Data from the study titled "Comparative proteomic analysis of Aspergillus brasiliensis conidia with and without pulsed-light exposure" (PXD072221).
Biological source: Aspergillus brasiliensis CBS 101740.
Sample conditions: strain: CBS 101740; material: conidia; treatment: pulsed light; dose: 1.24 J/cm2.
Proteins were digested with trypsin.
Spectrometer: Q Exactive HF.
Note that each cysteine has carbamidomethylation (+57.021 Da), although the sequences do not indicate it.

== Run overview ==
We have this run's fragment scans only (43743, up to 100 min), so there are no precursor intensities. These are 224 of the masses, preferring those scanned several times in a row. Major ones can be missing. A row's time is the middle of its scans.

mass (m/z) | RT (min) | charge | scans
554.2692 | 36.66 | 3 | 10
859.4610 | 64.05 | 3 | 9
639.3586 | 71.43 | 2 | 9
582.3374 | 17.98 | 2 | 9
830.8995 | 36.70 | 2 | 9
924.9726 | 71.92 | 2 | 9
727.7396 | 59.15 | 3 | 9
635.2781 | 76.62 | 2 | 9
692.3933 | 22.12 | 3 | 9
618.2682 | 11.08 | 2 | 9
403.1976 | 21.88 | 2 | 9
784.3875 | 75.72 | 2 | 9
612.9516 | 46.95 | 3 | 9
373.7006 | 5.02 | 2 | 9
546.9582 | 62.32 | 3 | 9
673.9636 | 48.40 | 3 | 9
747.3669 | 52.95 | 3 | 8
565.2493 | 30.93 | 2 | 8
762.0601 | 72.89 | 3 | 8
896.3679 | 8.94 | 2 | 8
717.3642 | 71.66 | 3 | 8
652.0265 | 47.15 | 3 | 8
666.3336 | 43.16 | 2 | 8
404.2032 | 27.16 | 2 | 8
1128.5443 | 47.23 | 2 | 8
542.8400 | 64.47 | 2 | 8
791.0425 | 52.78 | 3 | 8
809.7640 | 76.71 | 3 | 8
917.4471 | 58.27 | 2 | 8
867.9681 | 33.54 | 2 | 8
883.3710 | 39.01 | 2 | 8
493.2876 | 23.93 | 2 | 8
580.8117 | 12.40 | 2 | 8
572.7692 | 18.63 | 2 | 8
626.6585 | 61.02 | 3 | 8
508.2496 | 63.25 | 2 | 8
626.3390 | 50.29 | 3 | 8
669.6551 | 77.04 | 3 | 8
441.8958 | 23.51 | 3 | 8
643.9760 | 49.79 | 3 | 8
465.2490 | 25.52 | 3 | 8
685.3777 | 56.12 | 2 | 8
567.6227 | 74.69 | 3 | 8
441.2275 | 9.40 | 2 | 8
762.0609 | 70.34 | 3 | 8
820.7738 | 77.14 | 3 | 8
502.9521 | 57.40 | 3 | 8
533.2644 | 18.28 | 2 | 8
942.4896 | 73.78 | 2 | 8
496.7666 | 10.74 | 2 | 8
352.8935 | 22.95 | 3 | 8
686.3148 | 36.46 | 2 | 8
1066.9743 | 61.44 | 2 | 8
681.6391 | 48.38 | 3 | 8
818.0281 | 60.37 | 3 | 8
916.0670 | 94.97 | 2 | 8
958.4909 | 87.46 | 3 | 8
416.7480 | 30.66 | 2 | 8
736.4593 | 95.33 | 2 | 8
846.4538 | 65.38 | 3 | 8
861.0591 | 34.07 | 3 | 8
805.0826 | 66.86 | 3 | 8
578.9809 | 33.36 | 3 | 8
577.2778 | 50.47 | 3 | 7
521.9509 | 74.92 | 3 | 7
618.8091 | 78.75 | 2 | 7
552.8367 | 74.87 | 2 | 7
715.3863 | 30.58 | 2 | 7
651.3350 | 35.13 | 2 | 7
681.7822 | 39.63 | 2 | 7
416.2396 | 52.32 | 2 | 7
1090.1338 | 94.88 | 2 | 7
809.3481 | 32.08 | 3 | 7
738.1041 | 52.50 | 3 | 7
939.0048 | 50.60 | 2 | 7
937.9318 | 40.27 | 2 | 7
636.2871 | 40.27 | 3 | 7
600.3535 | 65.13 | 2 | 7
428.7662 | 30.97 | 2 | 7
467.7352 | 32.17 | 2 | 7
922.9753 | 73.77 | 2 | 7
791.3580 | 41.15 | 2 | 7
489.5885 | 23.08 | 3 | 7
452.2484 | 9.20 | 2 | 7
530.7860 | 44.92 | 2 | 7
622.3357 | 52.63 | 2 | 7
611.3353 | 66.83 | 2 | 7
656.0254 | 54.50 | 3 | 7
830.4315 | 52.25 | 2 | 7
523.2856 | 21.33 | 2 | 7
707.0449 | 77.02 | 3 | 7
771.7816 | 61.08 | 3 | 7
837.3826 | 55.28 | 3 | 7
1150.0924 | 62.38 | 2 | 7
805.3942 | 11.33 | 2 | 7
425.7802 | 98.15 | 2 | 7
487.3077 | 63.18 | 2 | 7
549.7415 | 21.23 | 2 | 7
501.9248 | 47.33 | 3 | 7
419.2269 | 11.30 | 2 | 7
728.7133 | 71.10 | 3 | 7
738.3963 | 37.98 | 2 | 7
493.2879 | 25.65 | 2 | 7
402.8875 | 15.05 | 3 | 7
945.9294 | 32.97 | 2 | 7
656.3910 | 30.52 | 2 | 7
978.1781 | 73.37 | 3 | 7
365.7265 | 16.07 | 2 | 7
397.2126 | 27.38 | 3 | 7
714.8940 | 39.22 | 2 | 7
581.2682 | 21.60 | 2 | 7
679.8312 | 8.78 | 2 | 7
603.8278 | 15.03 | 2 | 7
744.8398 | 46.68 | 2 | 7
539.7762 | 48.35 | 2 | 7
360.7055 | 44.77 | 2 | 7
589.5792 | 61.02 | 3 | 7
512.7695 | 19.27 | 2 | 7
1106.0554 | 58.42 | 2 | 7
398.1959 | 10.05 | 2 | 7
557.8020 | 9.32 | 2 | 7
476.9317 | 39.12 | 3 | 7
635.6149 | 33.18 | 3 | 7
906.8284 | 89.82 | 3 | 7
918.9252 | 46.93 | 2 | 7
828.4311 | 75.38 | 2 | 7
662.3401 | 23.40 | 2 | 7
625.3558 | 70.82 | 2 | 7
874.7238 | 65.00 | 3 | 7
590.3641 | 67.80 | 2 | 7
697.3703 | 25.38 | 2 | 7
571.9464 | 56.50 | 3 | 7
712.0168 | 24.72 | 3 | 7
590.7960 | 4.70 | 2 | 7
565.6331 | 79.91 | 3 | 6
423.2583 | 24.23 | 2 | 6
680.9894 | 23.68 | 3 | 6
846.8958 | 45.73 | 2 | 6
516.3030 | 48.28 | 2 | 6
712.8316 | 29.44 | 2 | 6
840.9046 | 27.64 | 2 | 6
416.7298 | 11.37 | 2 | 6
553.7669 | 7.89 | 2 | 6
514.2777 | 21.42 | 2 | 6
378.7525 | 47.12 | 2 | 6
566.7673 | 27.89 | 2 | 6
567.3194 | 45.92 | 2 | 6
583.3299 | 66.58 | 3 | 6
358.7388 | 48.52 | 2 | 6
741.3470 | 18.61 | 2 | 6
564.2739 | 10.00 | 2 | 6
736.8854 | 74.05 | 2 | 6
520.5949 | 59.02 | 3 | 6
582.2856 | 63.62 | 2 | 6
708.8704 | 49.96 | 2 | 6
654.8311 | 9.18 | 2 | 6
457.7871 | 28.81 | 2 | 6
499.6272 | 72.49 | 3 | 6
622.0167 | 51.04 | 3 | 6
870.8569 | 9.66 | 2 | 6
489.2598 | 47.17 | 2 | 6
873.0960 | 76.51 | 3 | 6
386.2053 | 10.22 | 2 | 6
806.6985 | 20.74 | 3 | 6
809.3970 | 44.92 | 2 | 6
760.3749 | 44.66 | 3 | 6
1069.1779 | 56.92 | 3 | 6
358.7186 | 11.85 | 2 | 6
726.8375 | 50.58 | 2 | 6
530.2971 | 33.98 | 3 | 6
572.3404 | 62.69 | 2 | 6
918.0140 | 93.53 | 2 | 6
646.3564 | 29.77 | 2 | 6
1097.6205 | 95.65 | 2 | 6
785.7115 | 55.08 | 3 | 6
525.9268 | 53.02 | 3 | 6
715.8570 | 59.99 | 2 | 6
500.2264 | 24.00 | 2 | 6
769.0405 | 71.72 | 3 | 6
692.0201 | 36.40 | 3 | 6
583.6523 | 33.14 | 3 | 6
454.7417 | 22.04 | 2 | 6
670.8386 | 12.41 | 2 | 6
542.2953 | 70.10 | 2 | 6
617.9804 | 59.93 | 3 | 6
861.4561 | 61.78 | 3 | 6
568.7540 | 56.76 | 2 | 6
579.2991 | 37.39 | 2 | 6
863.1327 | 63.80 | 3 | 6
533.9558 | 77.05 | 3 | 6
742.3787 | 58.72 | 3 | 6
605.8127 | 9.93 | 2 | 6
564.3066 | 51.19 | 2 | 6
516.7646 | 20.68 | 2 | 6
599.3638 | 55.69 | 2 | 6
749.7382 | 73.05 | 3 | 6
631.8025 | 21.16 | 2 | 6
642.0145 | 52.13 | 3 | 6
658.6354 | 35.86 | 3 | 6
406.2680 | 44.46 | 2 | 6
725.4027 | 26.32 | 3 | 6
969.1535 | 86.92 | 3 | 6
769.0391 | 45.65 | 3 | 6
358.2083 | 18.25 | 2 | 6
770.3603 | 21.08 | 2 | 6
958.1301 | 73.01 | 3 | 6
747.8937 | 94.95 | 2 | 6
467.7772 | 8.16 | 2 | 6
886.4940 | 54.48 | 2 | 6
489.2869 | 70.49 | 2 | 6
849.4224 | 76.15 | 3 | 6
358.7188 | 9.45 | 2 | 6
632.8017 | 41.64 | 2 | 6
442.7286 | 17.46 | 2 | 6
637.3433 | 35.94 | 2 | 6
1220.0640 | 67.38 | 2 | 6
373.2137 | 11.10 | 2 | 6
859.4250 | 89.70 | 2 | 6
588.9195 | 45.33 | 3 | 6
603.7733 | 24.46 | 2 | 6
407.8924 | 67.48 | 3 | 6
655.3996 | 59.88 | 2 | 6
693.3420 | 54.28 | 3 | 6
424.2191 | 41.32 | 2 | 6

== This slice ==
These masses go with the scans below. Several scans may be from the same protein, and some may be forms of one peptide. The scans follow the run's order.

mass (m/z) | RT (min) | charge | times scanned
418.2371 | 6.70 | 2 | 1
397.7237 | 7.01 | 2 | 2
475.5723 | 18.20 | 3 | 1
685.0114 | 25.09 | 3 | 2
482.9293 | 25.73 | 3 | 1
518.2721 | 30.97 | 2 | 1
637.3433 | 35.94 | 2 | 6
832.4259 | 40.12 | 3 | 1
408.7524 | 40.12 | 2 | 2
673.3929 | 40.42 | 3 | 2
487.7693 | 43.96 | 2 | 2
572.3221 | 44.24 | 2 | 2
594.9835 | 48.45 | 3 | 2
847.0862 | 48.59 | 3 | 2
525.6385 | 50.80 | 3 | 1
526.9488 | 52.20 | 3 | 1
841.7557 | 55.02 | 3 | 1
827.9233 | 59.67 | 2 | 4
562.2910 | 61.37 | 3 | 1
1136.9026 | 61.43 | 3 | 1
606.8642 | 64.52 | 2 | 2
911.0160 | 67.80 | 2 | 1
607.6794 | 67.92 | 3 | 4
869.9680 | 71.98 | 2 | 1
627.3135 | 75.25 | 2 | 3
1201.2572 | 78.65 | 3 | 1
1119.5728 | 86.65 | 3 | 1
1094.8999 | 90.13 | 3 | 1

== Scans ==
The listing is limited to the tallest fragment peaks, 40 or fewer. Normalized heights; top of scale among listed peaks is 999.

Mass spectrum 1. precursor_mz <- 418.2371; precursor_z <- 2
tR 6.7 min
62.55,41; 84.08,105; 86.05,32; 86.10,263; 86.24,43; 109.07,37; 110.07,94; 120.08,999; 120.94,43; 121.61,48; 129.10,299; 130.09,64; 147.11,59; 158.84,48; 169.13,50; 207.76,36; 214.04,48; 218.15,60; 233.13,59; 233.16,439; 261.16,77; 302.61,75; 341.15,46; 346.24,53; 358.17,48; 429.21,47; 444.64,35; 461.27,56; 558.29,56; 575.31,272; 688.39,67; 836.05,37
Best candidate: FLNDKAK 0.99
Fragment assignments:
62.55,41 unknown; 84.08,105 Imm-K-NH3; 86.05,32 unknown; 86.10,263 Imm-L/I; 86.24,43 unknown; 109.07,37 unknown; 110.07,94 unknown; 120.08,999 Imm-F; 120.94,43 unknown; 121.61,48 unknown; 129.10,299 y1-H2O; 130.09,64 y1-NH3; 147.11,59 y1; 158.84,48 unknown; 169.13,50 unknown; 207.76,36 unknown; 214.04,48 unknown; 218.15,60 y2; 233.13,59 unknown; 233.16,439 a2; 261.16,77 b2; 302.61,75 unknown; 341.15,46 unknown; 346.24,53 y3; 358.17,48 unknown; 429.21,47 internal NDKA; 444.64,35 unknown; 461.27,56 y4; 558.29,56 y5-NH3; 575.31,272 y5; 688.39,67 y6; 836.05,37 unknown

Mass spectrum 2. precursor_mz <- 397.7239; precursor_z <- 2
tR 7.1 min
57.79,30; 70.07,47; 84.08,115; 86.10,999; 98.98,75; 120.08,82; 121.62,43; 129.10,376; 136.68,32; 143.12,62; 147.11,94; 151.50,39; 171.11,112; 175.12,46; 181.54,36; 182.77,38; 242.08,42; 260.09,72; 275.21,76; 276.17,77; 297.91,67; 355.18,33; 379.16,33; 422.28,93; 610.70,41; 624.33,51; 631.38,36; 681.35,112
Best candidate: LGSDFKK 0.98
Fragment assignments:
57.79,30 unknown; 70.07,47 unknown; 84.08,115 Imm-K-NH3; 86.10,999 Imm-L/I; 98.98,75 unknown; 120.08,82 Imm-F; 121.62,43 unknown; 129.10,376 y1-H2O; 136.68,32 unknown; 143.12,62 a2; 147.11,94 y1; 151.50,39 unknown; 171.11,112 b2; 175.12,46 unknown; 181.54,36 unknown; 182.77,38 unknown; 242.08,42 internal GSD-H2O; 260.09,72 internal GSD; 275.21,76 y2; 276.17,77 internal FK; 297.91,67 unknown; 355.18,33 unknown; 379.16,33 unknown; 422.28,93 y3; 610.70,41 unknown; 624.33,51 y5; 631.38,36 unknown; 681.35,112 y6

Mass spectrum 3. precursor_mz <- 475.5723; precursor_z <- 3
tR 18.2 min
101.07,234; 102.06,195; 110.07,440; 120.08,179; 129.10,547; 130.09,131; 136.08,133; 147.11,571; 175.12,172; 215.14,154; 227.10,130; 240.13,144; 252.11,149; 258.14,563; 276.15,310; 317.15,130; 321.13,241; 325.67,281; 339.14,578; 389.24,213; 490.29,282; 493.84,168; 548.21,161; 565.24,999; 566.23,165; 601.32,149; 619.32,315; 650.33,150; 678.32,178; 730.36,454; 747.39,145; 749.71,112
Best candidate: SNHPEIQETIEK 0.99
Fragment assignments:
101.07,234 Imm-Q; 102.06,195 Imm-E; 110.07,440 Imm-H; 120.08,179 unknown; 129.10,547 y1-H2O; 130.09,131 y1-NH3; 136.08,133 unknown; 147.11,571 y1; 175.12,172 unknown; 215.14,154 internal TI; 227.10,130 internal PE; 240.13,144 unknown; 252.11,149 internal NH; 258.14,563 y2-H2O; 276.15,310 y2; 317.15,130 unknown; 321.13,241 b3-H2O; 325.67,281 unknown; 339.14,578 b3; 389.24,213 y3; 490.29,282 y4; 493.84,168 unknown; 548.21,161 b5-NH3; 565.24,999 b5; 566.23,165 unknown; 601.32,149 y5-H2O; 619.32,315 y5; 650.33,150 unknown; 678.32,178 b6; 730.36,454 y6-NH3; 747.39,145 y6; 749.71,112 unknown

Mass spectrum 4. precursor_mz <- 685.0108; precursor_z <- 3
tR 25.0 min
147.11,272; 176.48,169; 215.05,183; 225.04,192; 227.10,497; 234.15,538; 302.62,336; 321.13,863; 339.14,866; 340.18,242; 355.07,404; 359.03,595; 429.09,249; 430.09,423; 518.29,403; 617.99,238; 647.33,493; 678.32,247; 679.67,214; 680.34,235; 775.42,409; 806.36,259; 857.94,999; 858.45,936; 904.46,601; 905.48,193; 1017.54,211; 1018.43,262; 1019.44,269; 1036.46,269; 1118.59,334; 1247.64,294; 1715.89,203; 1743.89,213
Compared with scan 3, the neutral mass is about 628.32 Da heavier. Recurring here: that scan's b3, b6 and y1. Shifted by that mass: scan 3's y2 to 904.46 (y8 here), y3 to 1017.54 (y9 here), y4 to 1118.59 (y10 here), y5 to 1247.64 (y11 here).
Best candidate: SNHPEIQETIEKEGQVSK 0.99
Fragment assignments:
147.11,272 y1; 176.48,169 unknown; 215.05,183 unknown; 225.04,192 unknown; 227.10,497 internal PE; 234.15,538 y2; 302.62,336 unknown; 321.13,863 b3-H2O; 339.14,866 b3; 340.18,242 internal PEI; 355.07,404 unknown; 359.03,595 unknown; 429.09,249 unknown; 430.09,423 unknown; 518.29,403 y5; 617.99,238 y16+++; 647.33,493 y6; 678.32,247 b6; 679.67,214 unknown; 680.34,235 unknown; 775.42,409 y7; 806.36,259 b7; 857.94,999 y15++; 858.45,936 unknown; 904.46,601 y8; 905.48,193 unknown; 1017.54,211 y9; 1018.43,262 b9-H2O; 1019.44,269 b9-NH3; 1036.46,269 b9; 1118.59,334 y10; 1247.64,294 y11; 1715.89,203 unknown; 1743.89,213 unknown

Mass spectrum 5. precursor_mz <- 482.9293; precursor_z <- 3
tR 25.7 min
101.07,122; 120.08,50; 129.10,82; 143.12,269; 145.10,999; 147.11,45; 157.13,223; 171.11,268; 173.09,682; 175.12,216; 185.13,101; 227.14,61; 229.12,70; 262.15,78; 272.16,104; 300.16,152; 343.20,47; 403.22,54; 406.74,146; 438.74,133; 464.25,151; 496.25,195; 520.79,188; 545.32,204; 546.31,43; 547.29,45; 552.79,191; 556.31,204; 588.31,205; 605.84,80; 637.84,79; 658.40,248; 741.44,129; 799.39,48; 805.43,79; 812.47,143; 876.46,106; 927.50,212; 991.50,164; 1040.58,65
Best candidate: TAVALDAM[Oxidation]LNQKR 0.99
Fragment assignments:
101.07,122 Imm-Q; 120.08,50 unknown; 129.10,82 unknown; 143.12,269 internal AV-CO; 145.10,999 a2; 147.11,45 unknown; 157.13,223 internal AL-CO; 171.11,268 internal AV; 173.09,682 b2; 175.12,216 y1; 185.13,101 internal AL; 227.14,61 unknown; 229.12,70 internal LD; 262.15,78 unknown; 272.16,104 b3; 300.16,152 internal ALD; 343.20,47 b4; 403.22,54 y6++; 406.74,146 y7-CH4SO++; 438.74,133 y7++; 464.25,151 y8-CH4SO++; 496.25,195 y8++; 520.79,188 y9-CH4SO++; 545.32,204 y4; 546.31,43 unknown; 547.29,45 unknown; 552.79,191 y9++; 556.31,204 y10-CH4SO++; 588.31,205 y10++; 605.84,80 y11-CH4SO++; 637.84,79 y11++; 658.40,248 y5; 741.44,129 y6-CH4SO; 799.39,48 unknown; 805.43,79 y6; 812.47,143 y7-CH4SO; 876.46,106 y7; 927.50,212 y8-CH4SO; 991.50,164 y8; 1040.58,65 y9-CH4SO

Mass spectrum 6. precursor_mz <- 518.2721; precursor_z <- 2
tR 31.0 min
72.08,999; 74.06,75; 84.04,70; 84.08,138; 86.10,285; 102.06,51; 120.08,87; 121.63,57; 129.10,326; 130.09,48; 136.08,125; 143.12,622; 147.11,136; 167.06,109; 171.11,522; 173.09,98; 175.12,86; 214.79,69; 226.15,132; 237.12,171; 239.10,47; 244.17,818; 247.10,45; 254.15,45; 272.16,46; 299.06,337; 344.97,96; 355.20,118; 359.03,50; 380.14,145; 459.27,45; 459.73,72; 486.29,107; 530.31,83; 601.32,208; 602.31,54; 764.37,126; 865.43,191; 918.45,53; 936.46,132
Best candidate: VATYDLEPK 0.99
Fragment assignments:
72.08,999 Imm-V; 74.06,75 Imm-T; 84.04,70 Imm-E-H2O; 84.08,138 Imm-K-NH3; 86.10,285 Imm-L/I; 102.06,51 Imm-E; 120.08,87 unknown; 121.63,57 unknown; 129.10,326 y1-H2O; 130.09,48 y1-NH3; 136.08,125 Imm-Y; 143.12,622 a2; 147.11,136 y1; 167.06,109 unknown; 171.11,522 b2; 173.09,98 internal AT; 175.12,86 unknown; 214.79,69 unknown; 226.15,132 y2-H2O; 237.12,171 unknown; 239.10,47 unknown; 244.17,818 y2; 247.10,45 unknown; 254.15,45 b3-H2O; 272.16,46 b3; 299.06,337 unknown; 344.97,96 unknown; 355.20,118 y3-H2O; 359.03,50 unknown; 380.14,145 internal TYD; 459.27,45 unknown; 459.73,72 y8-H2O++; 486.29,107 y4; 530.31,83 unknown; 601.32,208 y5; 602.31,54 unknown; 764.37,126 y6; 865.43,191 y7; 918.45,53 y8-H2O; 936.46,132 y8

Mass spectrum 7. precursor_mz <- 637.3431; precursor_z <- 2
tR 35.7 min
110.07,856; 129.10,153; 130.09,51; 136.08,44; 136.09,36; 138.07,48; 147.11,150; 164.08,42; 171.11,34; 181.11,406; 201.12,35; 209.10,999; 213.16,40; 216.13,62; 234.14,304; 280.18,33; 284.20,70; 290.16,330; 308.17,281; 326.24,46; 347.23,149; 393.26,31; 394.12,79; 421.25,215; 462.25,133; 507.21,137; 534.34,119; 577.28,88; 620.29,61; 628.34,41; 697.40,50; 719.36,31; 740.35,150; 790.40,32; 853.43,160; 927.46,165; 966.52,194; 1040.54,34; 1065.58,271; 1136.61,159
Best candidate: HAVIIYDDLSK 0.99
Fragment assignments:
110.07,856 Imm-H; 129.10,153 y1-H2O; 130.09,51 y1-NH3; 136.08,44 Imm-Y; 136.09,36 unknown; 138.07,48 unknown; 147.11,150 y1; 164.08,42 unknown; 171.11,34 internal AV; 181.11,406 a2; 201.12,35 internal LS; 209.10,999 b2; 213.16,40 internal VI; 216.13,62 y2-H2O; 234.14,304 y2; 280.18,33 a3; 284.20,70 internal AVI; 290.16,330 b3-H2O; 308.17,281 b3; 326.24,46 internal VII; 347.23,149 y3; 393.26,31 a4; 394.12,79 internal YDD; 421.25,215 b4; 462.25,133 y4; 507.21,137 internal IYDD; 534.34,119 b5; 577.28,88 y5; 620.29,61 unknown; 628.34,41 p-H2O++; 697.40,50 b6; 719.36,31 unknown; 740.35,150 y6; 790.40,32 unknown; 853.43,160 y7; 927.46,165 b8; 966.52,194 y8; 1040.54,34 b9; 1065.58,271 y9; 1136.61,159 y10

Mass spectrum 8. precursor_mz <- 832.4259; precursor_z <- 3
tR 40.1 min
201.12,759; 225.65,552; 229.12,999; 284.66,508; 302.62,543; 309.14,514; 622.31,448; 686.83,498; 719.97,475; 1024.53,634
Best candidate: EVIDAHIEHAQEVVNSQAHQLK 0.60
Fragment assignments:
201.12,759 a2; 225.65,552 unknown; 229.12,999 b2; 284.66,508 unknown; 302.62,543 unknown; 309.14,514 unknown; 622.31,448 b11++; 686.83,498 b12++; 719.97,475 unknown; 1024.53,634 y9

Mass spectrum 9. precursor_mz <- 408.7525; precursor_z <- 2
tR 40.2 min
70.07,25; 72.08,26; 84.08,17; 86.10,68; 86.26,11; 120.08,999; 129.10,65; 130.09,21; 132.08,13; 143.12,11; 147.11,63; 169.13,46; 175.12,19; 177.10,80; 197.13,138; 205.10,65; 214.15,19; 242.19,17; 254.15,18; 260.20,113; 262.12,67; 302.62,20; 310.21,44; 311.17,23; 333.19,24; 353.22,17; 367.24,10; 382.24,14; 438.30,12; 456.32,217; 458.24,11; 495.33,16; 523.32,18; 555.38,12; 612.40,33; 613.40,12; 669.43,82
Best candidate: FGGVPVIK 0.99
Fragment assignments:
70.07,25 Imm-P; 72.08,26 Imm-V; 84.08,17 Imm-K-NH3; 86.10,68 Imm-L/I; 86.26,11 unknown; 120.08,999 Imm-F; 129.10,65 y1-H2O; 130.09,21 y1-NH3; 132.08,13 unknown; 143.12,11 unknown; 147.11,63 y1; 169.13,46 internal VP-CO; 175.12,19 unknown; 177.10,80 a2; 197.13,138 internal VP; 205.10,65 b2; 214.15,19 unknown; 242.19,17 y2-H2O; 254.15,18 internal GVP; 260.20,113 y2; 262.12,67 b3; 302.62,20 unknown; 310.21,44 internal PVI; 311.17,23 internal GGVP; 333.19,24 unknown; 353.22,17 internal GVPV; 367.24,10 unknown; 382.24,14 unknown; 438.30,12 unknown; 456.32,217 y4; 458.24,11 b5; 495.33,16 unknown; 523.32,18 unknown; 555.38,12 y5; 612.40,33 y6; 613.40,12 unknown; 669.43,82 y7

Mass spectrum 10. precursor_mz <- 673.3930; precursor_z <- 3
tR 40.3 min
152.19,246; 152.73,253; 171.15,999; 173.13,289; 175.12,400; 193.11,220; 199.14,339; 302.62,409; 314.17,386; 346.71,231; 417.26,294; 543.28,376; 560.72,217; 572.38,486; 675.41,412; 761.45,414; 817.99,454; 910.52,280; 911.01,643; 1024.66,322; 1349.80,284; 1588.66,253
Best candidate: VVDALGNPIDGKGPIPTKVK 0.90
Fragment assignments:
152.19,246 unknown; 152.73,253 unknown; 171.15,999 a2; 173.13,289 unknown; 175.12,400 unknown; 193.11,220 unknown; 199.14,339 b2; 302.62,409 unknown; 314.17,386 b3; 346.71,231 unknown; 417.26,294 unknown; 543.28,376 unknown; 560.72,217 unknown; 572.38,486 y5; 675.41,412 y13++; 761.45,414 unknown; 817.99,454 unknown; 910.52,280 y18++; 911.01,643 unknown; 1024.66,322 y10; 1349.80,284 y13; 1588.66,253 unknown

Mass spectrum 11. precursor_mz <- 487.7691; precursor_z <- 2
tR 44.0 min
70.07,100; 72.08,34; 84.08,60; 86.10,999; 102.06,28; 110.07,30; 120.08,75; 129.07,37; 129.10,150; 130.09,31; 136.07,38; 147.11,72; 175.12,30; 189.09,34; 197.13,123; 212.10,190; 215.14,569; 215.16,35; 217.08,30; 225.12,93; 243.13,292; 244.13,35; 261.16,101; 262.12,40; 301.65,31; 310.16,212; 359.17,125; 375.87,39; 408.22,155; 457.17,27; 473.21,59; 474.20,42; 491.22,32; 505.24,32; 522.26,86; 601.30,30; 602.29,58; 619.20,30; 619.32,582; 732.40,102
Best candidate: EIIPNFNK 0.99
Fragment assignments:
70.07,100 Imm-P; 72.08,34 unknown; 84.08,60 Imm-K-NH3; 86.10,999 Imm-L/I; 102.06,28 a1; 110.07,30 unknown; 120.08,75 Imm-F; 129.07,37 unknown; 129.10,150 y1-H2O; 130.09,31 y1-NH3; 136.07,38 unknown; 147.11,72 y1; 175.12,30 unknown; 189.09,34 unknown; 197.13,123 unknown; 212.10,190 internal PN; 215.14,569 a2; 215.16,35 unknown; 217.08,30 unknown; 225.12,93 b2-H2O; 243.13,292 b2; 244.13,35 y2-NH3; 261.16,101 y2; 262.12,40 internal NF; 301.65,31 y5-NH3++; 310.16,212 y5++; 359.17,125 internal PNF; 375.87,39 unknown; 408.22,155 y3; 457.17,27 unknown; 473.21,59 internal PNFN; 474.20,42 unknown; 491.22,32 unknown; 505.24,32 y4-NH3; 522.26,86 y4; 601.30,30 unknown; 602.29,58 y5-NH3; 619.20,30 unknown; 619.32,582 y5; 732.40,102 y6

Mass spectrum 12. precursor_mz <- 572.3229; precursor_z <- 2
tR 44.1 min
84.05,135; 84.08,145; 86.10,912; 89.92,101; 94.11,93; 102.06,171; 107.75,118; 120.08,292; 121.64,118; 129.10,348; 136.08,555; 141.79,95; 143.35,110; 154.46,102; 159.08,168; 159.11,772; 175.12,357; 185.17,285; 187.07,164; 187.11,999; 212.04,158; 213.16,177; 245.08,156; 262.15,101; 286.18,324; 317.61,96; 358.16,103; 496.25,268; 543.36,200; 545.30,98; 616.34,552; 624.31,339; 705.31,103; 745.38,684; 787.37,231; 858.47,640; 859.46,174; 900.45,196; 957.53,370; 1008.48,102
Best candidate: SVVLEAIQER 0.99
Fragment assignments:
84.05,135 Imm-E-H2O; 84.08,145 unknown; 86.10,912 Imm-L/I; 89.92,101 unknown; 94.11,93 unknown; 102.06,171 Imm-E; 107.75,118 unknown; 120.08,292 unknown; 121.64,118 unknown; 129.10,348 unknown; 136.08,555 unknown; 141.79,95 unknown; 143.35,110 unknown; 154.46,102 unknown; 159.08,168 unknown; 159.11,772 a2; 175.12,357 y1; 185.17,285 internal VL-CO; 187.07,164 unknown; 187.11,999 b2; 212.04,158 unknown; 213.16,177 internal VL; 245.08,156 unknown; 262.15,101 unknown; 286.18,324 b3; 317.61,96 unknown; 358.16,103 unknown; 496.25,268 unknown; 543.36,200 unknown; 545.30,98 y4; 616.34,552 y5; 624.31,339 unknown; 705.31,103 unknown; 745.38,684 y6; 787.37,231 unknown; 858.47,640 y7; 859.46,174 unknown; 900.45,196 unknown; 957.53,370 y8; 1008.48,102 unknown

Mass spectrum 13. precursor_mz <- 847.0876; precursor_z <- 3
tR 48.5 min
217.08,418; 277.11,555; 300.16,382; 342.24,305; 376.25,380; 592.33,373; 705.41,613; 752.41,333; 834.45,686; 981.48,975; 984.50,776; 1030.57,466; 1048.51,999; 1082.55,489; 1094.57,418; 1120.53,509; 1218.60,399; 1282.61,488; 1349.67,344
Best candidate: ILQHM[Oxidation]VDTQAEYIM[Oxidation]ELTDKTK 0.90
Fragment assignments:
217.08,418 unknown; 277.11,555 unknown; 300.16,382 unknown; 342.24,305 unknown; 376.25,380 y3; 592.33,373 y5; 705.41,613 y6; 752.41,333 unknown; 834.45,686 y7; 981.48,975 y8; 984.50,776 unknown; 1030.57,466 y9-CH4SO; 1048.51,999 unknown; 1082.55,489 unknown; 1094.57,418 y9; 1120.53,509 unknown; 1218.60,399 b11-CH4SO; 1282.61,488 b11; 1349.67,344 unknown

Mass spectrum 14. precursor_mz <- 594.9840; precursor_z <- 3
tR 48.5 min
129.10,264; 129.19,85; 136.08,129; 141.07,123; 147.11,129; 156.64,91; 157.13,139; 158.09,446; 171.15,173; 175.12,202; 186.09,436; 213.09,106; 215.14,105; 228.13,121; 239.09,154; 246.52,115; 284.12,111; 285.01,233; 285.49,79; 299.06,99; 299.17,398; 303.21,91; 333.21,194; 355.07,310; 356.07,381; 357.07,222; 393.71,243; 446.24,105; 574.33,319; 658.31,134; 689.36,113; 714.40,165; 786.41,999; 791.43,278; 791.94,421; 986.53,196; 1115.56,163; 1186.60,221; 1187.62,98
Best candidate: NALNALAETVPDAAERK 0.99
Fragment assignments:
129.10,264 y1-H2O; 129.19,85 unknown; 136.08,129 unknown; 141.07,123 unknown; 147.11,129 y1; 156.64,91 unknown; 157.13,139 unknown; 158.09,446 a2; 171.15,173 unknown; 175.12,202 unknown; 186.09,436 b2; 213.09,106 internal PD; 215.14,105 unknown; 228.13,121 internal LN; 239.09,154 unknown; 246.52,115 unknown; 284.12,111 internal PDA; 285.01,233 unknown; 285.49,79 unknown; 299.06,99 unknown; 299.17,398 b3; 303.21,91 y2; 333.21,194 unknown; 355.07,310 unknown; 356.07,381 unknown; 357.07,222 unknown; 393.71,243 y7++; 446.24,105 unknown; 574.33,319 y5; 658.31,134 unknown; 689.36,113 y6; 714.40,165 unknown; 786.41,999 y7; 791.43,278 unknown; 791.94,421 unknown; 986.53,196 y9; 1115.56,163 y10; 1186.60,221 y11; 1187.62,98 unknown

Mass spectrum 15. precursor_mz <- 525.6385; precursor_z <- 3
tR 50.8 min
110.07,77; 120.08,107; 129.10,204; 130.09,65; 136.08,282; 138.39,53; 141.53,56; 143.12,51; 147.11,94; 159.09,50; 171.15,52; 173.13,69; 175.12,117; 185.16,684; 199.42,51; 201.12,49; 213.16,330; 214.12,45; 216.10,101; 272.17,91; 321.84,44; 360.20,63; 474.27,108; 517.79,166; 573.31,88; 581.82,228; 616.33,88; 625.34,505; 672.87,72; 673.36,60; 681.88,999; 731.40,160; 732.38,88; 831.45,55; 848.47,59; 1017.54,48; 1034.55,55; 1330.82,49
Best candidate: LVLSQSVVSSFRPR 0.99
Fragment assignments:
110.07,77 unknown; 120.08,107 Imm-F; 129.10,204 unknown; 130.09,65 unknown; 136.08,282 unknown; 138.39,53 unknown; 141.53,56 unknown; 143.12,51 unknown; 147.11,94 unknown; 159.09,50 unknown; 171.15,52 unknown; 173.13,69 internal LS-CO; 175.12,117 y1; 185.16,684 a2; 199.42,51 unknown; 201.12,49 internal LS; 213.16,330 b2; 214.12,45 unknown; 216.10,101 internal SQ; 272.17,91 y2; 321.84,44 unknown; 360.20,63 unknown; 474.27,108 y8++; 517.79,166 y9++; 573.31,88 y10-NH3++; 581.82,228 y10++; 616.33,88 y11-H2O++; 625.34,505 y11++; 672.87,72 y12-H2O++; 673.36,60 y12-NH3++; 681.88,999 y12++; 731.40,160 y13++; 732.38,88 y6-NH3; 831.45,55 y7-NH3; 848.47,59 y7; 1017.54,48 y9-NH3; 1034.55,55 y9; 1330.82,49 unknown

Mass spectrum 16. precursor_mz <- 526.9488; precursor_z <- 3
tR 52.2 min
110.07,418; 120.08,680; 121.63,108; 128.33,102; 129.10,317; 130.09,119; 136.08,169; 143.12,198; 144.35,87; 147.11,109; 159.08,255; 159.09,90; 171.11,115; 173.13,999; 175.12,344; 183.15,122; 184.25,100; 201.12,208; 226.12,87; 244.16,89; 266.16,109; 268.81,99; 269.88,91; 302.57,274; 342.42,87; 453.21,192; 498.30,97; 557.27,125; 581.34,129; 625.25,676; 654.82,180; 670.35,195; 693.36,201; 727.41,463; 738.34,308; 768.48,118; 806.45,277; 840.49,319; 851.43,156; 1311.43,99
Best candidate: VREITQLLGDYDR as its M+1 isotope 0.99
Fragment assignments:
110.07,418 unknown; 120.08,680 b2-NH3++; 121.63,108 unknown; 128.33,102 unknown; 129.10,317 unknown; 130.09,119 unknown; 136.08,169 Imm-Y; 143.12,198 internal LG-CO; 144.35,87 unknown; 147.11,109 unknown; 159.08,255 unknown; 159.09,90 unknown; 171.11,115 internal LG; 173.13,999 unknown; 175.12,344 y1; 183.15,122 unknown; 184.25,100 unknown; 201.12,208 unknown; 226.12,87 unknown; 244.16,89 unknown; 266.16,109 unknown; 268.81,99 unknown; 269.88,91 unknown; 302.57,274 unknown; 342.42,87 unknown; 453.21,192 y3; 498.30,97 b4; 557.27,125 unknown; 581.34,129 b5-H2O; 625.25,676 y5; 654.82,180 unknown; 670.35,195 unknown; 693.36,201 b12-H2O++; 727.41,463 b6; 738.34,308 y6; 768.48,118 unknown; 806.45,277 unknown; 840.49,319 b7; 851.43,156 y7; 1311.43,99 unknown

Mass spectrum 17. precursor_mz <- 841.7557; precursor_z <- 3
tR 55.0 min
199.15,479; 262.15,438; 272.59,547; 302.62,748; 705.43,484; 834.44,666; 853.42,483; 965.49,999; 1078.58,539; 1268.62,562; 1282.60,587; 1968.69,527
Compared with scan 13, the neutral mass is about 16.00 Da lighter. The peaks in common include that scan's b11, y6 and y7. Shifted by that mass: scan 13's y8 to 965.49, y9 to 1078.58.
Best candidate: ILQHM[Oxidation]VDTQAEYIMELTDKTK 0.90
Fragment assignments:
199.15,479 unknown; 262.15,438 unknown; 272.59,547 unknown; 302.62,748 unknown; 705.43,484 y6; 834.44,666 y7; 853.42,483 b7; 965.49,999 y8; 1078.58,539 y9; 1268.62,562 unknown; 1282.60,587 b11; 1968.69,527 unknown

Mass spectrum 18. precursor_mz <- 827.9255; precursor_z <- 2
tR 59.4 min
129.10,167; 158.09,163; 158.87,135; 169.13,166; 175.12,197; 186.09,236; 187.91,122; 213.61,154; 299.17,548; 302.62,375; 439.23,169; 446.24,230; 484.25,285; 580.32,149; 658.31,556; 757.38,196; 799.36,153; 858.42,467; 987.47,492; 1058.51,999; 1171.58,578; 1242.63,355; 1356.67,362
Against scan 14, the neutral mass is about 128.09 Da lighter. The peaks in common include scan 14's b2 and b3. Moved by the same mass: that scan's y2 to 175.12 (y1 here), y5 to 446.24 (y4 here), y7 to 658.31 (y6 here), y9 to 858.42 (y8 here), y10 to 987.47 (y9 here).
Best candidate: NALNALAETVPDAAER 0.99
Fragment assignments:
129.10,167 unknown; 158.09,163 a2; 158.87,135 unknown; 169.13,166 unknown; 175.12,197 y1; 186.09,236 b2; 187.91,122 unknown; 213.61,154 unknown; 299.17,548 b3; 302.62,375 unknown; 439.23,169 unknown; 446.24,230 y4; 484.25,285 b5; 580.32,149 unknown; 658.31,556 y6; 757.38,196 y7; 799.36,153 unknown; 858.42,467 y8; 987.47,492 y9; 1058.51,999 y10; 1171.58,578 y11; 1242.63,355 y12; 1356.67,362 y13

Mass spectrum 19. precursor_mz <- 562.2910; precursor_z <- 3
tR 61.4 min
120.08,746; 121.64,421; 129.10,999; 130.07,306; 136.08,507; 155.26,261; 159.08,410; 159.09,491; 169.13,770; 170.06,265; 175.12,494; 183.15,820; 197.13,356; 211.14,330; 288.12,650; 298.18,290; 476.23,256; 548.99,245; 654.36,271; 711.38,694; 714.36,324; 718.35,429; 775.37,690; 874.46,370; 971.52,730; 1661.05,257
Best candidate: TGEIVDVPVGPEM[Oxidation]LGR 0.90
Fragment assignments:
120.08,746 unknown; 121.64,421 unknown; 129.10,999 unknown; 130.07,306 unknown; 136.08,507 unknown; 155.26,261 unknown; 159.08,410 b2; 159.09,491 unknown; 169.13,770 unknown; 170.06,265 unknown; 175.12,494 y1; 183.15,820 unknown; 197.13,356 unknown; 211.14,330 unknown; 288.12,650 b3; 298.18,290 unknown; 476.23,256 unknown; 548.99,245 unknown; 654.36,271 unknown; 711.38,694 y7-CH4SO; 714.36,324 b7; 718.35,429 y6; 775.37,690 y7; 874.46,370 unknown; 971.52,730 unknown; 1661.05,257 unknown

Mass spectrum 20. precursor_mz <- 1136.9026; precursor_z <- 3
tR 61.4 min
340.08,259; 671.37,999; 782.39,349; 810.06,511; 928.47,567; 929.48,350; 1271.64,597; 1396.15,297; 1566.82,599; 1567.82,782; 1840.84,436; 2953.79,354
Best candidate: TTDFPEAPKEEPVAAQEPVVETIEQPAEQVK as its M+2 isotope 0.60
Fragment assignments:
340.08,259 unknown; 671.37,999 y6; 782.39,349 y7-NH3; 810.06,511 unknown; 928.47,567 y8; 929.48,350 unknown; 1271.64,597 y11; 1396.15,297 unknown; 1566.82,599 y14; 1567.82,782 y14 13C; 1840.84,436 b17; 2953.79,354 unknown

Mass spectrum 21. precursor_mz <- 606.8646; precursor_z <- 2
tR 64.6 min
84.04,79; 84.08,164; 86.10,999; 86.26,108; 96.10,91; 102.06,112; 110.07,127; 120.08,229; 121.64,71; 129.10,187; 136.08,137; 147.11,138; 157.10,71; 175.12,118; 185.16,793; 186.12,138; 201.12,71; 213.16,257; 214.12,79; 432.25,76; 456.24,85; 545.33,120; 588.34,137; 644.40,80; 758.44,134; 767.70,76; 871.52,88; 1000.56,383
Best candidate: LVELNVLEGVK 0.99
Fragment assignments:
84.04,79 Imm-E-H2O; 84.08,164 Imm-K-NH3; 86.10,999 Imm-L/I; 86.26,108 unknown; 96.10,91 unknown; 102.06,112 Imm-E; 110.07,127 unknown; 120.08,229 unknown; 121.64,71 unknown; 129.10,187 y1-H2O; 136.08,137 unknown; 147.11,138 y1; 157.10,71 internal GV; 175.12,118 unknown; 185.16,793 a2; 186.12,138 internal NV-CO; 201.12,71 unknown; 213.16,257 b2; 214.12,79 internal NV; 432.25,76 y4; 456.24,85 internal VELN; 545.33,120 y5; 588.34,137 unknown; 644.40,80 y6; 758.44,134 y7; 767.70,76 unknown; 871.52,88 y8; 1000.56,383 y9

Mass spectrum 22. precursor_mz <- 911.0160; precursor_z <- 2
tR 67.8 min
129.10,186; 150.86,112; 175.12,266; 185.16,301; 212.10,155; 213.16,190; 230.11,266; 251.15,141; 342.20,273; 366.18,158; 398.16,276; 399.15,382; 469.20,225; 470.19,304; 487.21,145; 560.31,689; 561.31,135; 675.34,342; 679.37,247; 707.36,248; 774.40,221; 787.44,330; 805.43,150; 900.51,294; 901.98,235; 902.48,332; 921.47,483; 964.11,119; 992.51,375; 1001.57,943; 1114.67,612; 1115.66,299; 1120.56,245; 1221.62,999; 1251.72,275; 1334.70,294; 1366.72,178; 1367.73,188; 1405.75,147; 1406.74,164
Best candidate: IVELDHLTITGAVNLGR 0.99
Fragment assignments:
129.10,186 unknown; 150.86,112 unknown; 175.12,266 y1; 185.16,301 a2; 212.10,155 internal TGA-H2O; 213.16,190 b2; 230.11,266 internal TGA; 251.15,141 unknown; 342.20,273 b3; 366.18,158 internal LDH; 398.16,276 unknown; 399.15,382 unknown; 469.20,225 unknown; 470.19,304 unknown; 487.21,145 unknown; 560.31,689 unknown; 561.31,135 unknown; 675.34,342 unknown; 679.37,247 a6; 707.36,248 b6; 774.40,221 unknown; 787.44,330 y8; 805.43,150 unknown; 900.51,294 y9; 901.98,235 unknown; 902.48,332 unknown; 921.47,483 unknown; 964.11,119 unknown; 992.51,375 unknown; 1001.57,943 y10; 1114.67,612 y11; 1115.66,299 unknown; 1120.56,245 unknown; 1221.62,999 unknown; 1251.72,275 y12; 1334.70,294 unknown; 1366.72,178 unknown; 1367.73,188 unknown; 1405.75,147 unknown; 1406.74,164 unknown

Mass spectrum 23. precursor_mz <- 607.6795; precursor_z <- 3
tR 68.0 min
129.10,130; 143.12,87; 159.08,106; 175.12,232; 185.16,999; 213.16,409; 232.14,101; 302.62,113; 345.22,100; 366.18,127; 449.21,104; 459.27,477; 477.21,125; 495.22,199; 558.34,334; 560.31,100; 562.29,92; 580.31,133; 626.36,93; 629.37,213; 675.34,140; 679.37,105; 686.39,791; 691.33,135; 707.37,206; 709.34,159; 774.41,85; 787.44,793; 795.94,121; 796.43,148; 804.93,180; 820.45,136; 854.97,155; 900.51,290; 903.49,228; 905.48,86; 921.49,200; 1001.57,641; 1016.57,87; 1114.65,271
The same neutral mass as scan 22, in a different charge state and at about the same time. The peaks in common include scan 22's b2, b6, y1, y8, y9, y10 and y11.
Best candidate: IVELDHLTITGAVNLGR 0.99
Fragment assignments:
129.10,130 unknown; 143.12,87 unknown; 159.08,106 internal TG; 175.12,232 y1; 185.16,999 a2; 213.16,409 b2; 232.14,101 y2; 302.62,113 unknown; 345.22,100 y3; 366.18,127 internal LDH; 449.21,104 unknown; 459.27,477 y4; 477.21,125 unknown; 495.22,199 internal ELDH; 558.34,334 y5; 560.31,100 unknown; 562.29,92 unknown; 580.31,133 unknown; 626.36,93 y12++; 629.37,213 y6; 675.34,140 unknown; 679.37,105 a6; 686.39,791 y7; 691.33,135 unknown; 707.37,206 b6; 709.34,159 unknown; 774.41,85 unknown; 787.44,793 y8; 795.94,121 y15-H2O++; 796.43,148 y15-NH3++; 804.93,180 y15++; 820.45,136 b7; 854.97,155 unknown; 900.51,290 y9; 903.49,228 b8-H2O; 905.48,86 unknown; 921.49,200 b8; 1001.57,641 y10; 1016.57,87 b9-H2O; 1114.65,271 y11

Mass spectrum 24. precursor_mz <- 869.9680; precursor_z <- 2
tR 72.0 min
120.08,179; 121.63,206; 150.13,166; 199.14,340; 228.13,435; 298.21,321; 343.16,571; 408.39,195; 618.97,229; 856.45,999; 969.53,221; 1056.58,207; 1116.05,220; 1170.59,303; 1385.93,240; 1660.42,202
Best candidate: NLDLLNSLPADQANLK 0.90
Fragment assignments:
120.08,179 unknown; 121.63,206 unknown; 150.13,166 unknown; 199.14,340 unknown; 228.13,435 b2; 298.21,321 unknown; 343.16,571 b3; 408.39,195 unknown; 618.97,229 unknown; 856.45,999 y8; 969.53,221 y9; 1056.58,207 y10; 1116.05,220 unknown; 1170.59,303 y11; 1385.93,240 unknown; 1660.42,202 unknown

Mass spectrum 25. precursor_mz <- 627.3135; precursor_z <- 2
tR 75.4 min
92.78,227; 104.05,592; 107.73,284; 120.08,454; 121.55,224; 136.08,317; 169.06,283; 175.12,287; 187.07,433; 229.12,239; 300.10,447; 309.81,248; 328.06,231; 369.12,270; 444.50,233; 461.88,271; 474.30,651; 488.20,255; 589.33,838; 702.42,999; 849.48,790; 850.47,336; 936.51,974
Best candidate: EGMSFLDLSVR 0.99
Fragment assignments:
92.78,227 unknown; 104.05,592 Imm-M; 107.73,284 unknown; 120.08,454 Imm-F; 121.55,224 unknown; 136.08,317 unknown; 169.06,283 b2-H2O; 175.12,287 y1; 187.07,433 b2; 229.12,239 unknown; 300.10,447 b3-H2O; 309.81,248 unknown; 328.06,231 unknown; 369.12,270 unknown; 444.50,233 unknown; 461.88,271 unknown; 474.30,651 y4; 488.20,255 unknown; 589.33,838 y5; 702.42,999 y6; 849.48,790 y7; 850.47,336 unknown; 936.51,974 y8

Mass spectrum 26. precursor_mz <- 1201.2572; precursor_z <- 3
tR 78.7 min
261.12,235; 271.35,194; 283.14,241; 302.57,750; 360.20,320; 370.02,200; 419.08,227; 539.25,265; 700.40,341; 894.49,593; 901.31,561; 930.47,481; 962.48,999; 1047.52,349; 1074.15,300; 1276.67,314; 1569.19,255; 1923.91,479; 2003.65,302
Best candidate: TAQGYTELDASSLAVGLPEGLM[Oxidation]GNSEVGHLNIGAGR as its M+1 isotope 0.60
Fragment assignments:
261.12,235 unknown; 271.35,194 unknown; 283.14,241 b3-H2O; 302.57,750 unknown; 360.20,320 y4; 370.02,200 unknown; 419.08,227 unknown; 539.25,265 unknown; 700.40,341 y7; 894.49,593 y9; 901.31,561 unknown; 930.47,481 y19-CH4SO++; 962.48,999 y19++; 1047.52,349 y21++; 1074.15,300 unknown; 1276.67,314 unknown; 1569.19,255 unknown; 1923.91,479 y19; 2003.65,302 unknown

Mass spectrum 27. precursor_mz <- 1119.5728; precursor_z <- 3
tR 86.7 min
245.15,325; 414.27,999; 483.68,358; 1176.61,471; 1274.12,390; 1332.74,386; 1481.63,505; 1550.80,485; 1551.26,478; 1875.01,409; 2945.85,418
Best candidate: QKQYSPMAVSDM[Oxidation]VPLIFAGVNGYLDSIPVAK as its M+2 isotope 0.25 or QKQYSPM[Oxidation]AVSDMVPLIFAGVNGYLDSIPVAK as its M+2 isotope 0.15 or QKQ[Deamidated]YSPM[Oxidation]AVSDMVPLIFAGVNGYLDSIPVAK as its M+1 isotope 0.10
Fragment assignments (top candidate):
245.15,325 unknown; 414.27,999 y4; 483.68,358 unknown; 1176.61,471 y11; 1274.12,390 unknown; 1332.74,386 y13; 1481.63,505 unknown; 1550.80,485 y15; 1551.26,478 unknown; 1875.01,409 unknown; 2945.85,418 unknown

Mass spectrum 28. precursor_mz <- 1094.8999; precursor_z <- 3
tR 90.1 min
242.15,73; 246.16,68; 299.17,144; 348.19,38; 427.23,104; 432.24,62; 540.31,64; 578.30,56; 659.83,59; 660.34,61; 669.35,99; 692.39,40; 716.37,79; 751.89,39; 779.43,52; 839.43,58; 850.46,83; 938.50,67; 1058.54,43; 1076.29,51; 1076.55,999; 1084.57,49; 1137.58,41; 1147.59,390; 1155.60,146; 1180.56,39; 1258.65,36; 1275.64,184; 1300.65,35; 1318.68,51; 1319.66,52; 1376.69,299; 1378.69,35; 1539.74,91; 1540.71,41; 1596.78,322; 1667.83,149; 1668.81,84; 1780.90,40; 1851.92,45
Best candidate: NALQLESTVAGAYIALAGYTQAPEASFLWAR 0.99
Fragment assignments:
242.15,73 internal LQ; 246.16,68 y2; 299.17,144 b3; 348.19,38 internal AYI; 427.23,104 b4; 432.24,62 y3; 540.31,64 b5; 578.30,56 unknown; 659.83,59 unknown; 660.34,61 unknown; 669.35,99 b6; 692.39,40 y5; 716.37,79 unknown; 751.89,39 unknown; 779.43,52 y6; 839.43,58 b8-H2O; 850.46,83 y7; 938.50,67 b9-H2O; 1058.54,43 y9-H2O; 1076.29,51 unknown; 1076.55,999 y9; 1084.57,49 b11; 1137.58,41 b12-H2O; 1147.59,390 y10; 1155.60,146 b12; 1180.56,39 unknown; 1258.65,36 unknown; 1275.64,184 y11; 1300.65,35 b13-H2O; 1318.68,51 b13; 1319.66,52 unknown; 1376.69,299 y12; 1378.69,35 unknown; 1539.74,91 y13; 1540.71,41 unknown; 1596.78,322 y14; 1667.83,149 y15; 1668.81,84 unknown; 1780.90,40 y16; 1851.92,45 y17

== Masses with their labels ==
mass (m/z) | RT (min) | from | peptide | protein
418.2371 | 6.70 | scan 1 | FLNDKAK | UTP--glucose-1-phosphate uridylyltransferase (A0A1L9U4G0)
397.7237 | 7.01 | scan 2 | LGSDFKK | UTP--glucose-1-phosphate uridylyltransferase (A0A1L9U4G0)
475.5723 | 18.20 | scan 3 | SNHPEIQETIEK | ATP synthase subunit alpha (A0A1L9UJ47)
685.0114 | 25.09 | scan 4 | SNHPEIQETIEKEGQVSK | ATP synthase subunit alpha (A0A1L9UJ47)
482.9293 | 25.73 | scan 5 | TAVALDAM[Oxidation]LNQKR | ATP synthase subunit alpha (A0A1L9UJ47)
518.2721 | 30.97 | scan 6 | VATYDLEPK | 2,3-bisphosphoglycerate-independent phosphoglycerate mutase (A0A1L9UK64)
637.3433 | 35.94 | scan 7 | HAVIIYDDLSK | ATP synthase subunit alpha (A0A1L9UJ47)
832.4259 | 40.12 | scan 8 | EVIDAHIEHAQEVVNSQAHQLK (uncertain) | Reticulon-like protein (A0A1L9UNV0), if the peptide is right
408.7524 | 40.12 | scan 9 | FGGVPVIK | UTP--glucose-1-phosphate uridylyltransferase (A0A1L9U4G0)
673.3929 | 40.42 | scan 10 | VVDALGNPIDGKGPIPTKVK | ATP synthase subunit alpha (A0A1L9UJ47)
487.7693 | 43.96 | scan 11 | EIIPNFNK | ATP synthase subunit alpha (A0A1L9UJ47)
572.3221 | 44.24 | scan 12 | SVVLEAIQER | Carbonic anhydrase (A0A1L9UD93)
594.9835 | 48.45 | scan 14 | NALNALAETVPDAAERK | UTP--glucose-1-phosphate uridylyltransferase (A0A1L9U4G0)
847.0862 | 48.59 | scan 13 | ILQHM[Oxidation]VDTQAEYIM[Oxidation]ELTDKTK | UTP--glucose-1-phosphate uridylyltransferase (A0A1L9U4G0)
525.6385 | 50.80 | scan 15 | LVLSQSVVSSFRPR | Reticulon-like protein (A0A1L9UNV0)
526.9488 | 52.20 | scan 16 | VREITQLLGDYDR as its M+1 isotope | 2,3-bisphosphoglycerate-independent phosphoglycerate mutase (A0A1L9UK64)
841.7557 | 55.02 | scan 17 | ILQHM[Oxidation]VDTQAEYIMELTDKTK | UTP--glucose-1-phosphate uridylyltransferase (A0A1L9U4G0)
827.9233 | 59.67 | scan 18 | NALNALAETVPDAAER | UTP--glucose-1-phosphate uridylyltransferase (A0A1L9U4G0)
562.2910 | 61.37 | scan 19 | TGEIVDVPVGPEM[Oxidation]LGR | ATP synthase subunit alpha (A0A1L9UJ47)
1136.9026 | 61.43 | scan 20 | TTDFPEAPKEEPVAAQEPVVETIEQPAEQVK as its M+2 isotope (uncertain) | Reticulon-like protein (A0A1L9UNV0), if the peptide is right
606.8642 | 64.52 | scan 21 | LVELNVLEGVK | Carbonic anhydrase (A0A1L9UD93)
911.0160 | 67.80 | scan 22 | IVELDHLTITGAVNLGR | UTP--glucose-1-phosphate uridylyltransferase (A0A1L9U4G0)
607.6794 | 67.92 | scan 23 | IVELDHLTITGAVNLGR | UTP--glucose-1-phosphate uridylyltransferase (A0A1L9U4G0)
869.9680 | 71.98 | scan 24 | NLDLLNSLPADQANLK | Carbonic anhydrase (A0A1L9UD93)
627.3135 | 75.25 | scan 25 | EGMSFLDLSVR | UTP--glucose-1-phosphate uridylyltransferase (A0A1L9U4G0)
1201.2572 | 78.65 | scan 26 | TAQGYTELDASSLAVGLPEGLM[Oxidation]GNSEVGHLNIGAGR as its M+1 isotope (uncertain) | 2,3-bisphosphoglycerate-independent phosphoglycerate mutase (A0A1L9UK64), if the peptide is right
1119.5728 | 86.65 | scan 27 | QKQYSPMAVSDM[Oxidation]VPLIFAGVNGYLDSIPVAK as its M+2 isotope (only a guess) | ATP synthase subunit alpha (A0A1L9UJ47), if the peptide is right
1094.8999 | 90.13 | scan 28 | NALQLESTVAGAYIALAGYTQAPEASFLWAR | Ferritin-like domain-containing protein (A0A1L9ULG4)

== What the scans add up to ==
- Scans 1, 2, 9, 13, 14, 17, 18, 22, 23 and 25: 8 peptides of UTP--glucose-1-phosphate uridylyltransferase (ASPBRDRAFT_59659, A0A1L9U4G0). These scans cover residues 50-66, 82-88, 149-159, 275-295, 437-451 and 465-481 of its 521 residues.
- Scans 3, 4, 5, 7, 10, 11 and 19: 7 peptides of ATP synthase subunit alpha (ASPBRDRAFT_43049, A0A1L9UJ47). These scans cover residues 48-83, 133-145, 220-230, 431-448 and 456-463 of its 467 residues. Scan 27 may belong here too.
- Scans 6 and 16: 2 peptides of 2,3-bisphosphoglycerate-independent phosphoglycerate mutase (ASPBRDRAFT_125061, A0A1L9UK64). These scans cover residues 271-283 and 370-378 of its 520 residues. Scan 26 may belong here too.
- Scans 12, 21 and 24: 3 peptides of Carbonic anhydrase (ASPBRDRAFT_131418, A0A1L9UD93). These scans cover residues 195-221 and 227-236 of its 275 residues.